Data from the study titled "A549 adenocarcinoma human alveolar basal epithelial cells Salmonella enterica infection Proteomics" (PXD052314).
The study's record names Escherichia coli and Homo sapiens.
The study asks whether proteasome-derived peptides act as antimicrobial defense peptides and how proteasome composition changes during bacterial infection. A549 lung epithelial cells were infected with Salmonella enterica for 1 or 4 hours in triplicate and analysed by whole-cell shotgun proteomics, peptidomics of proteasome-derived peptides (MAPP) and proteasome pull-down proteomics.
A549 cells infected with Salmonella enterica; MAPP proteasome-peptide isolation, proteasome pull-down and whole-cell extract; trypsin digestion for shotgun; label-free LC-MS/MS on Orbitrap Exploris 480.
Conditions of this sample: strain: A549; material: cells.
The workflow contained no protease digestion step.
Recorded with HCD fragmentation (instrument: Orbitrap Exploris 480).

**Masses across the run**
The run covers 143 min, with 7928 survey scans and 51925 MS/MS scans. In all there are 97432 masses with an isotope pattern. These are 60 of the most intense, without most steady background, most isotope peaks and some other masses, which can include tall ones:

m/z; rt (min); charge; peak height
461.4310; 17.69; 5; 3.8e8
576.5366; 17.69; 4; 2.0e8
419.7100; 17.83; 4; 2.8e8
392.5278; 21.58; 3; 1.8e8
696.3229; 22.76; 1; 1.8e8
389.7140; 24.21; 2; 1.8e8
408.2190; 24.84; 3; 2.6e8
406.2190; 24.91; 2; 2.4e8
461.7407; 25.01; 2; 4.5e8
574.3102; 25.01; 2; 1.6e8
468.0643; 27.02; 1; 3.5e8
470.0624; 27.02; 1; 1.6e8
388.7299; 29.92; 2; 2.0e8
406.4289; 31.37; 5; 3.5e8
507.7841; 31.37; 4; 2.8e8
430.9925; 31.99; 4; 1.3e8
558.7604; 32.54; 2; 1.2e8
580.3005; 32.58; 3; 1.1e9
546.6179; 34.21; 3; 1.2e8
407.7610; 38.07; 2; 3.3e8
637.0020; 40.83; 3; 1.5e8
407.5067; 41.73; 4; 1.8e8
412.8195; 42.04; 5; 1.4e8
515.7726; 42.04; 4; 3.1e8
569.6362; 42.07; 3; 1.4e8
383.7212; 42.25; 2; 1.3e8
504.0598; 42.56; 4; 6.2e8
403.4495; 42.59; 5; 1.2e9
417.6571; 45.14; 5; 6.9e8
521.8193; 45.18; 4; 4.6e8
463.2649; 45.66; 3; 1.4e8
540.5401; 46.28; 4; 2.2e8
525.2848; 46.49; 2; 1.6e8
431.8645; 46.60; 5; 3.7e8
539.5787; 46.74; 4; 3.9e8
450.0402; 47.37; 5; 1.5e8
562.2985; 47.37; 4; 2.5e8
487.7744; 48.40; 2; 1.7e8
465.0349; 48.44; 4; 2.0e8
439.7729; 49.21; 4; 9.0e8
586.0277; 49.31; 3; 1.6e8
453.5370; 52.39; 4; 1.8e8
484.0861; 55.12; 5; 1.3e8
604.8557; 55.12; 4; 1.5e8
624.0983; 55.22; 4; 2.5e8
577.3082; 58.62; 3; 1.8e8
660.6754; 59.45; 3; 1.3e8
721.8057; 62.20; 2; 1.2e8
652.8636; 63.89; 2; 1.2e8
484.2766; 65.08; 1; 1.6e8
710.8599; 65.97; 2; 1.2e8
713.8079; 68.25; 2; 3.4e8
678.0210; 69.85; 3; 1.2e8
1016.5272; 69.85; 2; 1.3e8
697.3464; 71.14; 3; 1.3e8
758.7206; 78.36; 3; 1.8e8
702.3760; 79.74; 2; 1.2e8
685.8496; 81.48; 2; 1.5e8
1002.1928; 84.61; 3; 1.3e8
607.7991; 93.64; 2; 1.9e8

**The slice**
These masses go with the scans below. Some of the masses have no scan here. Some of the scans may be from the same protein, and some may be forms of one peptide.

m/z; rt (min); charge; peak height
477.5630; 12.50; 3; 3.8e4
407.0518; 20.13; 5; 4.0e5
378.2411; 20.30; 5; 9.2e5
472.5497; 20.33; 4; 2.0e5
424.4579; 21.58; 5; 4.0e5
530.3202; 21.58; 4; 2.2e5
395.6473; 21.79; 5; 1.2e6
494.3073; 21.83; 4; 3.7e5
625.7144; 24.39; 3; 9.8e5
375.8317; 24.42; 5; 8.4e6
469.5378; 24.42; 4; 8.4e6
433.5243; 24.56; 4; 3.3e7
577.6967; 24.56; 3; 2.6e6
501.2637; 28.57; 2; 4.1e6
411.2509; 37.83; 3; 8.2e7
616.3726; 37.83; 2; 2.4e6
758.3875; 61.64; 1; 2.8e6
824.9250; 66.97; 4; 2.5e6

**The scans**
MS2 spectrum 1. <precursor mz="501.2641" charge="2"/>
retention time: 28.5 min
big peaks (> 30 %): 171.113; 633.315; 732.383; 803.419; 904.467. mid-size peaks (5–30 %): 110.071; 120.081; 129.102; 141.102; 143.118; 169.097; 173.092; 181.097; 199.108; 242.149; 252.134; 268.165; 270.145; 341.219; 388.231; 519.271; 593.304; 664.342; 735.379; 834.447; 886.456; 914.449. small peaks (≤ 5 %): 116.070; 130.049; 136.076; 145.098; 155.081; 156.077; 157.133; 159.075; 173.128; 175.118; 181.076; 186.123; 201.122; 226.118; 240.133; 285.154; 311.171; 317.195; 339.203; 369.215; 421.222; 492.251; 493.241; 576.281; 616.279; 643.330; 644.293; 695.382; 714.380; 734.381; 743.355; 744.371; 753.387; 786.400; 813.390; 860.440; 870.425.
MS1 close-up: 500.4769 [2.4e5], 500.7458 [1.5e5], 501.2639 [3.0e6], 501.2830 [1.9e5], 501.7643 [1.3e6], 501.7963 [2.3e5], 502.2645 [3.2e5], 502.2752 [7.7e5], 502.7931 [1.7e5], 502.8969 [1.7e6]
Rank 1: PTAVNMARAA
P(correct): 0.99
From: Methylthioribose-1-phosphate isomerase (MRI1, Q9BV20)
Marked peaks:
mz,ion
317.195,y3
388.231,y4
519.271,y5
633.315,y6
732.383,y7
803.419,y8
904.467,y9
199.108,b2
270.145,b3
369.215,b4
421.222,b8^2
786.400,y8-NH3
886.456,y9-H2O
181.097,b2-H2O
252.134,b3-H2O
171.113,a2
242.149,a3
341.219,a4
145.098,int TA-CO
155.081,int TA-H2O
173.092,int TA
285.154,int AVN

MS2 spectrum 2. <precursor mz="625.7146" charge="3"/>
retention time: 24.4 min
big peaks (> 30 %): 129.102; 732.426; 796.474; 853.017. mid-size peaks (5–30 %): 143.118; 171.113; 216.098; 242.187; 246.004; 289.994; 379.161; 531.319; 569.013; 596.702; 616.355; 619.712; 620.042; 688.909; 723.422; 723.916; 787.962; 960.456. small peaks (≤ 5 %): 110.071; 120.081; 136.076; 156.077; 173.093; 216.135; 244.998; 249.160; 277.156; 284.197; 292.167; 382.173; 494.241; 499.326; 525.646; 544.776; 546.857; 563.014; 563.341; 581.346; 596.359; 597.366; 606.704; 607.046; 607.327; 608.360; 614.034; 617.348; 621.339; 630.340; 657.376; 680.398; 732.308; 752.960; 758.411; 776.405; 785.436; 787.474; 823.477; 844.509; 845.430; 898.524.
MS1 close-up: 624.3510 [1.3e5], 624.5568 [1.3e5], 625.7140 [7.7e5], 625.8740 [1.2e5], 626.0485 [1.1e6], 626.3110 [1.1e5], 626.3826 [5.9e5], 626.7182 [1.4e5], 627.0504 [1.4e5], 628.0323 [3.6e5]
Rank 1: GIIKSKGYILQAKRRGS
P(correct): 0.90
From: Glutamate--cysteine ligase regulatory subunit (GCLM, P48507)
Marked peaks:
mz,ion
688.909,y12^2
732.426,y13^2
796.474,y14^2
531.319,y14^3
853.017,y15^2
569.013,y15^3
606.704,y16^3
171.113,b2
284.197,b3
499.326,b5
657.376,y6-NH3
785.436,y7-NH3
898.524,y8-NH3
616.355,y11-NH3^2
680.398,y12-NH3^2
723.422,y13-H2O^2
723.916,y13-NH3^2
787.474,y14-H2O^2
787.962,y14-NH3^2
844.509,y15-NH3^2
143.118,a2
619.712,parent-H2O^3
620.042,parent-NH3^3
216.135,int KS
242.187,int IK
249.160,int YI-CO
277.156,int YI
136.076,immonium Y

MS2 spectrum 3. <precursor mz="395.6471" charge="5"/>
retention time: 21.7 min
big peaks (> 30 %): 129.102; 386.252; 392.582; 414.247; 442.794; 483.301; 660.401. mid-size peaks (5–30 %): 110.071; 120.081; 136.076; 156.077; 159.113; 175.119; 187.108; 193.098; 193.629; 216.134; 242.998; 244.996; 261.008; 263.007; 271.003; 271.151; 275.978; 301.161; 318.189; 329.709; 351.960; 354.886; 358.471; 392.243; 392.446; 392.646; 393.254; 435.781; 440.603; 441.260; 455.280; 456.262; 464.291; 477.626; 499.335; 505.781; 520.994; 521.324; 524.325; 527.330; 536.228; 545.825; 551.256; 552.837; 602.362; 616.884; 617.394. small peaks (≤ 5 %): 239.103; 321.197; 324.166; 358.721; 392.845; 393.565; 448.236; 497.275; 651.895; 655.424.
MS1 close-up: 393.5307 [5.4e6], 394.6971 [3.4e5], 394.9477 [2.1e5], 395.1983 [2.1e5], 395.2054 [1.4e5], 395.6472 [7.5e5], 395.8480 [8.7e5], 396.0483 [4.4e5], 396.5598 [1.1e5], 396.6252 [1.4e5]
Rank 1: SRGIIKSKGYILQAKRR
P(correct): 0.99
From: Glutamate--cysteine ligase regulatory subunit (GCLM, P48507)
Marked peaks:
mz,ion
175.119,y1
329.709,y5^2
386.252,y6^2
442.794,y7^2
524.325,y8^2
552.837,y9^2
616.884,y10^2
660.401,y11^2
440.603,y11^3
483.301,y12^3
520.994,y13^3
301.161,b3
414.247,b4
527.330,b5
655.424,b6
435.781,b8^2
464.291,b9^2
545.825,b10^2
602.362,b11^2
321.197,y5-NH3^2
499.335,a5
392.243,parent-NH3^5
216.134,int KS
136.076,immonium Y
392.446,parent-NH3^5 13C
392.646,parent-NH3^5 13C2
392.845,parent-NH3^5 13C3
521.324,y13^3 13C

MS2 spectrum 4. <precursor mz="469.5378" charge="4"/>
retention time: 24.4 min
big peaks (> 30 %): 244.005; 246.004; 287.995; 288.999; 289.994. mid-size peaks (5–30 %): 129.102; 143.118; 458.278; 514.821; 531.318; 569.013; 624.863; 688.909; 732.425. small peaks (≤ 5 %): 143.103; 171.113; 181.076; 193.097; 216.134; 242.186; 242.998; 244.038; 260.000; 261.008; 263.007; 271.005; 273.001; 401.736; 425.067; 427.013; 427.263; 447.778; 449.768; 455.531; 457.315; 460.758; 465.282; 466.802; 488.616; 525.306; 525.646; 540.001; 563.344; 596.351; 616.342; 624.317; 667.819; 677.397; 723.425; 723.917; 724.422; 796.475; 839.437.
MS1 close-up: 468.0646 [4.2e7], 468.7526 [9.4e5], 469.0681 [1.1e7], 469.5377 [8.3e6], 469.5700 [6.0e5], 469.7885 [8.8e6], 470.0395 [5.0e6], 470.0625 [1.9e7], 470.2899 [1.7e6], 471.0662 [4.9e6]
The same neutral mass as scan 2, at another charge and at about the same time. Recurring here: that scan's b2, y12^2, y13^2, y14^2, y14^3 and y15^3.
Rank 1: GIIKSKGYILQAKRRGS
P(correct): 0.99
From: Glutamate--cysteine ligase regulatory subunit (GCLM, P48507)
Marked peaks:
mz,ion
401.736,y7^2
458.278,y8^2
514.821,y9^2
596.351,y10^2
624.863,y11^2
688.909,y12^2
732.425,y13^2
488.616,y13^3
796.475,y14^2
531.318,y14^3
569.013,y15^3
427.013,y15^4
171.113,b2
449.768,y8-NH3^2
723.425,y13-H2O^2
723.917,y13-NH3^2
143.118,a2
465.282,parent-NH3^4
457.315,int IKSK
724.422,y13-NH3^2 13C

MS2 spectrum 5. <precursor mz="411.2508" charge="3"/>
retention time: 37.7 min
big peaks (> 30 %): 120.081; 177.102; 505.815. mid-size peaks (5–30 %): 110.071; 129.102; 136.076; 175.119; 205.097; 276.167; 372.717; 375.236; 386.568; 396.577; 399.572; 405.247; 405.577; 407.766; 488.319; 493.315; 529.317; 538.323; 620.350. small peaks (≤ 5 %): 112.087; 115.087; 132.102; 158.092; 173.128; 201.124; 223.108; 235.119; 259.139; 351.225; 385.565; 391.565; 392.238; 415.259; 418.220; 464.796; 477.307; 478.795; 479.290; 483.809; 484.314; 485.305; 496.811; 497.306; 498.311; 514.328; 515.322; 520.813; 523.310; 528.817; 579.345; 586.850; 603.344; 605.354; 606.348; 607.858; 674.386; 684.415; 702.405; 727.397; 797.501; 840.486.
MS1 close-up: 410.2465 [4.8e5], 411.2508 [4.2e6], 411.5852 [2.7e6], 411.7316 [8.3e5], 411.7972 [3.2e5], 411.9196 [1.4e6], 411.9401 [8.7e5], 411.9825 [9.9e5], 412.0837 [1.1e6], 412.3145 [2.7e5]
Rank 1: GFGRIGRLVTR
P(correct): 0.90
From: Glyceraldehyde-3-phosphate dehydrogenase (GAPDH, P04406)
Marked peaks:
mz,ion
175.119,y1
276.167,y2
375.236,y3
488.319,y4
351.225,y6^2
407.766,y7^2
514.328,y9^2
205.097,b2
418.220,b4
372.717,b7^2
478.795,b9^2
529.317,b10^2
158.092,y1-NH3
259.139,y2-NH3
684.415,y6-NH3
797.501,y7-NH3
477.307,y8-NH3^2
505.815,y9-NH3^2
579.345,y10-NH3^2
727.397,b7-NH3
840.486,b8-NH3
177.102,a2
405.247,parent-H2O^3
405.577,parent-NH3^3
173.128,int VT-CO
201.124,int VT
112.087,immonium R-NH3
120.081,immonium F

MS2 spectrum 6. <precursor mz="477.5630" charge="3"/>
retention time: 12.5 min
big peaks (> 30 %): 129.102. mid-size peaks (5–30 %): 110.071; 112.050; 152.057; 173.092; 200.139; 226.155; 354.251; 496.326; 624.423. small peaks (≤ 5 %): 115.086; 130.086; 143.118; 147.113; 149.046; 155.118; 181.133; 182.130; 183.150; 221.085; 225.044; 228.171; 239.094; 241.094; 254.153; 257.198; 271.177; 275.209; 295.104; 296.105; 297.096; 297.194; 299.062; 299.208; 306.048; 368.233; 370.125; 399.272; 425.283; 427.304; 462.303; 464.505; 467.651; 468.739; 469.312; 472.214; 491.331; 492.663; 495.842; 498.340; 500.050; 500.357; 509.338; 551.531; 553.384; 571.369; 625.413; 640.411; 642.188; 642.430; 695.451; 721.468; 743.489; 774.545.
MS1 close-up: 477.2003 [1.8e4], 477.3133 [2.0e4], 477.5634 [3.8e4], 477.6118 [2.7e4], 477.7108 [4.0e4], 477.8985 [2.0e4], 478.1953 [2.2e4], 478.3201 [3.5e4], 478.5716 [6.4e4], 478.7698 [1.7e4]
Rank 1: not identified

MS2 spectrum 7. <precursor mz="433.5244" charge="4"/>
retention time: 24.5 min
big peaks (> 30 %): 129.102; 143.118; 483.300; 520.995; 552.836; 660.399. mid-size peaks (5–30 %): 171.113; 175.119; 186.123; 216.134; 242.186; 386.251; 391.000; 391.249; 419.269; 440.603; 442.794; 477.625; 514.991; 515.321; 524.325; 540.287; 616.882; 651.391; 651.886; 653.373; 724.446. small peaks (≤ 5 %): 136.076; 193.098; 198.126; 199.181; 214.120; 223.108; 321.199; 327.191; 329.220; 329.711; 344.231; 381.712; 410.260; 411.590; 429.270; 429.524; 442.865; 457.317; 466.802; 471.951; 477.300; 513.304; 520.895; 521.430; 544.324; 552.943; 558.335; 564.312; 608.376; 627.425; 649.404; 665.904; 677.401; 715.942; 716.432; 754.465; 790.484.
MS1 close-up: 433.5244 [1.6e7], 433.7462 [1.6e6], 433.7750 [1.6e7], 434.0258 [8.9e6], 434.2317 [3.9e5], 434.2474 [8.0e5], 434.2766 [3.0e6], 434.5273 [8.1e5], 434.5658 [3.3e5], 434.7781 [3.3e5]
Relative to scan 2, this peptide measures about 144.05 Da lighter. Shared peaks include that scan's b2. Moved by the same mass, divided by the ion's charge: scan 2's y12^2 to 616.882 (y10^2 here), y13^2 to 660.399 (y11^2 here), y14^2 to 724.446 (y12^2 here), y14^3 to 483.300 (y12^3 here), y15^3 to 520.995 (y13^3 here).
Rank 1: GIIKSKGYILQAKRR
P(correct): 0.99
From: Glutamate--cysteine ligase regulatory subunit (GCLM, P48507)
Marked peaks:
mz,ion
175.119,y1
329.711,y5^2
386.251,y6^2
442.794,y7^2
524.325,y8^2
552.836,y9^2
616.882,y10^2
411.590,y10^3
660.399,y11^2
440.603,y11^3
724.446,y12^2
483.300,y12^3
520.995,y13^3
391.000,y13^4
419.269,y14^4
171.113,b2
627.425,b6
321.199,y5-NH3^2
754.465,y6-NH3
544.324,y9-NH3^2
608.376,y10-NH3^2
651.391,y11-H2O^2
651.886,y11-NH3^2
143.118,a2
429.270,parent-NH3^4
186.123,int KG
198.126,int KS-H2O
216.134,int KS
242.186,int IK
329.220,int IKS
344.231,int KSK
457.317,int IKSK
136.076,immonium Y
391.249,y13^4 13C
429.524,parent-NH3^4 13C

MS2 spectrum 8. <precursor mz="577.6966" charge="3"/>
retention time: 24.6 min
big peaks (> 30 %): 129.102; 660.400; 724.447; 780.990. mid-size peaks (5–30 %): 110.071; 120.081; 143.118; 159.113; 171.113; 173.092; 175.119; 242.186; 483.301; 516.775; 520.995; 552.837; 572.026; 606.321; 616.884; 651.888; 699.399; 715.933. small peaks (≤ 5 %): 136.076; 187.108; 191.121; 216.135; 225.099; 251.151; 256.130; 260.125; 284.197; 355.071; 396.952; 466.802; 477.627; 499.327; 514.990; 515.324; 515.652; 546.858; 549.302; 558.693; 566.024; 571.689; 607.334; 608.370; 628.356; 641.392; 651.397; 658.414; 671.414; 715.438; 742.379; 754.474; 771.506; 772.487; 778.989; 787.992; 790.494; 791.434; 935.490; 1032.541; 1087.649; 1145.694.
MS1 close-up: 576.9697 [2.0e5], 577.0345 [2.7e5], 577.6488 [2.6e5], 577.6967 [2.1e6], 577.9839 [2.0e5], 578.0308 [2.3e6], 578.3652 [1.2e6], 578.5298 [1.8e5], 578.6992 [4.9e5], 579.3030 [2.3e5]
The same neutral mass as scan 7, at another charge and at about the same time. The peaks in common include that scan's b2, y1, y9^2, y10^2, y11^2, y12^2, y12^3 and y13^3.
Rank 1: GIIKSKGYILQAKRR
P(correct): 0.99
From: Glutamate--cysteine ligase regulatory subunit (GCLM, P48507)
Marked peaks:
mz,ion
175.119,y1
658.414,y5
552.837,y9^2
616.884,y10^2
660.400,y11^2
724.447,y12^2
483.301,y12^3
780.990,y13^2
520.995,y13^3
558.693,y14^3
171.113,b2
284.197,b3
499.327,b5
778.989,b14^2
641.392,y5-NH3
754.474,y6-NH3
608.370,y10-NH3^2
651.397,y11-H2O^2
651.888,y11-NH3^2
715.438,y12-H2O^2
715.933,y12-NH3^2
143.118,a2
571.689,parent-H2O^3
572.026,parent-NH3^3
216.135,int KS
242.186,int IK
136.076,immonium Y

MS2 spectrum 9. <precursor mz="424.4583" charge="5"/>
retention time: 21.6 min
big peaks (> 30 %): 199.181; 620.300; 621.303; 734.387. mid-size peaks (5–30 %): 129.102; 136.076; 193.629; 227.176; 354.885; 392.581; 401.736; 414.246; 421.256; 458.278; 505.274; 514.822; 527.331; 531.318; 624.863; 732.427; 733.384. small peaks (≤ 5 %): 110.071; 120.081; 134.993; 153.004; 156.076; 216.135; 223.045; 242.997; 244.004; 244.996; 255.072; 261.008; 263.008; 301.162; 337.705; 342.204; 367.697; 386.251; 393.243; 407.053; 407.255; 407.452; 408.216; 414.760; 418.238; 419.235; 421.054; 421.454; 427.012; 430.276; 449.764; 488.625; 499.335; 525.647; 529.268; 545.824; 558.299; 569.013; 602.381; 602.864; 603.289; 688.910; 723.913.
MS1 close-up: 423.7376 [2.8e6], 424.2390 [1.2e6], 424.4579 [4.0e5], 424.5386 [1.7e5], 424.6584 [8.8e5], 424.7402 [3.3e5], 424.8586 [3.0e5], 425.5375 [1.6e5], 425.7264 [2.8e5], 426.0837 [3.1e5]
Relative to scan 3, this peptide measures about 144.06 Da heavier. The peaks in common include scan 3's b3, b4, b5 and b10^2. Moved by the same mass, divided by the ion's charge: scan 3's y5^2 to 401.736 (y7^2 here), y6^2 to 458.278 (y8^2 here), y7^2 to 514.822 (y9^2 here), y9^2 to 624.863 (y11^2 here), y10^2 to 688.910 (y12^2 here).
Rank 1: SRGIIKSKGYILQAKRRGS
P(correct): 0.99
From: Glutamate--cysteine ligase regulatory subunit (GCLM, P48507)
Marked peaks:
mz,ion
337.705,y6^2
401.736,y7^2
458.278,y8^2
514.822,y9^2
624.863,y11^2
688.910,y12^2
732.427,y13^2
488.625,y13^3
531.318,y14^3
569.013,y15^3
407.053,y18^5
301.162,b3
414.246,b4
527.331,b5
545.824,b10^2
449.764,y8-NH3^2
723.913,y13-NH3^2
386.251,a4
499.335,a5
421.054,parent-NH3^5
136.076,immonium Y
407.255,y18^5 13C
407.452,y18^5 13C2

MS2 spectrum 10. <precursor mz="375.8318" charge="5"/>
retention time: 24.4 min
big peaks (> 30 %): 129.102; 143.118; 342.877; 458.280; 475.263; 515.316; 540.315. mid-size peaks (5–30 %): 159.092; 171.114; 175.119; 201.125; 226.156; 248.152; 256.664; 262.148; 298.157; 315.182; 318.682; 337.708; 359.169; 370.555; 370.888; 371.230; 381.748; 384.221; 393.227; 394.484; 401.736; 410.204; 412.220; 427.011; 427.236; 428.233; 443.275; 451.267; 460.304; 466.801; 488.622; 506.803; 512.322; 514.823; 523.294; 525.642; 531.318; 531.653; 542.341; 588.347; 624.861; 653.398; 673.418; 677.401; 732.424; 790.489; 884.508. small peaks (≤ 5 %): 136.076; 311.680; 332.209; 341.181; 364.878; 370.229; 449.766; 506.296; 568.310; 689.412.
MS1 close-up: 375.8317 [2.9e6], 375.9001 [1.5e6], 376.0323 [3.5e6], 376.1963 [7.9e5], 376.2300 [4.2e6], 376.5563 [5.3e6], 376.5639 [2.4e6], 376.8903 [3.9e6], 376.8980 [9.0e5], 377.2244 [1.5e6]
The same neutral mass as scan 4, at another charge and at about the same time. Shared peaks include that scan's b2, y7^2, y8^2, y9^2, y11^2, y13^2, y13^3 and y14^3.
Rank 1: GIIKSKGYILQAKRRGS
P(correct): 0.99
From: Glutamate--cysteine ligase regulatory subunit (GCLM, P48507)
Marked peaks:
mz,ion
337.708,y6^2
401.736,y7^2
458.280,y8^2
514.823,y9^2
624.861,y11^2
732.424,y13^2
488.622,y13^3
531.318,y14^3
171.114,b2
393.227,y7-NH3^2
449.766,y8-NH3^2
143.118,a2
370.229,int RRG
136.076,immonium Y
531.653,y14^3 13C

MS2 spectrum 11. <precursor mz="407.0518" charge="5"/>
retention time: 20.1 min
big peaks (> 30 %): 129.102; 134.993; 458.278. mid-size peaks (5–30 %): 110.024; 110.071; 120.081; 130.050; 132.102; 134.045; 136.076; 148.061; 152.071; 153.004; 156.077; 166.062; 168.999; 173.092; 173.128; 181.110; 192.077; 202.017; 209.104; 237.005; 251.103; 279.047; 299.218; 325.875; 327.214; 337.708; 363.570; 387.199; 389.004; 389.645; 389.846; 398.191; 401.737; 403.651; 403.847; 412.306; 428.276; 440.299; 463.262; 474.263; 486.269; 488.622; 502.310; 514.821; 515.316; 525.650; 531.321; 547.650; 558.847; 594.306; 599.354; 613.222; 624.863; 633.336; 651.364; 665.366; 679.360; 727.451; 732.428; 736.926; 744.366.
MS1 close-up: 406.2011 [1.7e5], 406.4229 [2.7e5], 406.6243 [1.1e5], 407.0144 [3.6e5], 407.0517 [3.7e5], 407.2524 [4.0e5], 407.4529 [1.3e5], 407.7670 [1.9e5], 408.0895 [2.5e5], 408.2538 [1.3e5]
Compared with scan 9, the neutral mass is about 87.03 Da lighter. Recurring here: scan 9's y6^2, y7^2, y8^2, y9^2, y11^2, y13^2, y13^3 and y14^3. Moved by the same mass, divided by the ion's charge: scan 9's b4 to 327.214 (b3 here), b5 to 440.299 (b4 here), b10^2 to 502.310 (b9^2 here).
Rank 1: RGIIKSKGYILQAKRRGS
P(correct): 0.90
From: Glutamate--cysteine ligase regulatory subunit (GCLM, P48507)
Marked peaks:
mz,ion
337.708,y6^2
401.737,y7^2
458.278,y8^2
514.821,y9^2
624.863,y11^2
732.428,y13^2
488.622,y13^3
531.321,y14^3
327.214,b3
440.299,b4
502.310,b9^2
558.847,b10^2
299.218,a3
412.306,a4
403.651,parent-NH3^5
136.076,immonium Y

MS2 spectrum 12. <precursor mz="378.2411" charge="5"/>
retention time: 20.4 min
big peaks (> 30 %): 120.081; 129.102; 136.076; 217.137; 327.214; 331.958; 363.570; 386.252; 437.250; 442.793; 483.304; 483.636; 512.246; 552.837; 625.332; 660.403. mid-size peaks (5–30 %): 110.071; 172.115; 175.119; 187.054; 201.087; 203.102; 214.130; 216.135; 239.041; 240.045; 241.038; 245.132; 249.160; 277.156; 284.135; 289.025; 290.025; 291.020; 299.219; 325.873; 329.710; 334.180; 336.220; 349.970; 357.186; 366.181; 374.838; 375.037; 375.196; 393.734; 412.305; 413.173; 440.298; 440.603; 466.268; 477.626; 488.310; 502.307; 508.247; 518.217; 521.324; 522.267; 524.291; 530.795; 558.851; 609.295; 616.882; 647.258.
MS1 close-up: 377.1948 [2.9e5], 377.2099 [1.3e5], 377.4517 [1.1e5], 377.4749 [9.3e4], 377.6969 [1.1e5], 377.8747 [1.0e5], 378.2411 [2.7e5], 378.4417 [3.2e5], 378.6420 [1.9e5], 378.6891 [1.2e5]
Against scan 3, this peptide measures about 87.03 Da lighter. Recurring here: scan 3's y5^2, y6^2, y7^2, y9^2, y10^2, y11^2, y11^3 and y12^3. Shifted by that mass, divided by the ion's charge: that scan's b3 to 214.130 (b2 here), b4 to 327.214 (b3 here), b5 to 440.298 (b4 here), b10^2 to 502.307 (b9^2 here), b11^2 to 558.851 (b10^2 here).
Rank 1: RGIIKSKGYILQAKRR
P(correct): 0.99
From: Glutamate--cysteine ligase regulatory subunit (GCLM, P48507)
Marked peaks:
mz,ion
175.119,y1
329.710,y5^2
386.252,y6^2
442.793,y7^2
552.837,y9^2
616.882,y10^2
660.403,y11^2
440.603,y11^3
483.304,y12^3
214.130,b2
327.214,b3
440.298,b4
502.307,b9^2
558.851,b10^2
299.219,a3
412.305,a4
374.838,parent-NH3^5
136.076,immonium Y
375.037,parent-NH3^5 13C
483.636,y12^3 13C

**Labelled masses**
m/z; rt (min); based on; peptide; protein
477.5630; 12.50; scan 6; unknown; -
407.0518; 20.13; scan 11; RGIIKSKGYILQAKRRGS; GCLM
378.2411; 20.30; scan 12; RGIIKSKGYILQAKRR; GCLM
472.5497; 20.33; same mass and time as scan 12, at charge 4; RGIIKSKGYILQAKRR; GCLM
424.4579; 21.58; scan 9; SRGIIKSKGYILQAKRRGS; GCLM
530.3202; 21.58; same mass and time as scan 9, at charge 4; SRGIIKSKGYILQAKRRGS; GCLM
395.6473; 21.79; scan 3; SRGIIKSKGYILQAKRR; GCLM
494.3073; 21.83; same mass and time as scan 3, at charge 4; SRGIIKSKGYILQAKRR; GCLM
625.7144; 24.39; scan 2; GIIKSKGYILQAKRRGS; GCLM
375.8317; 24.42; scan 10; GIIKSKGYILQAKRRGS; GCLM
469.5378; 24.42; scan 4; GIIKSKGYILQAKRRGS; GCLM
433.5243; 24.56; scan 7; GIIKSKGYILQAKRR; GCLM
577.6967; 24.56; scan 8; GIIKSKGYILQAKRR; GCLM
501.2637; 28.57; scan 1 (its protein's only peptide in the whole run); PTAVNMARAA; MRI1 (rests on one peptide)
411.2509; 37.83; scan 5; GFGRIGRLVTR; GAPDH
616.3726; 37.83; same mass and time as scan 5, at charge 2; GFGRIGRLVTR; GAPDH
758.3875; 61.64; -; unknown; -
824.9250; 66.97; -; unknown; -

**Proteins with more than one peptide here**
- Scans 2, 3, 4, 7, 8, 9, 10, 11 and 12: 6 peptides of Glutamate--cysteine ligase regulatory subunit (GCLM, P48507). These scans cover residues 256-274 of its 274 residues.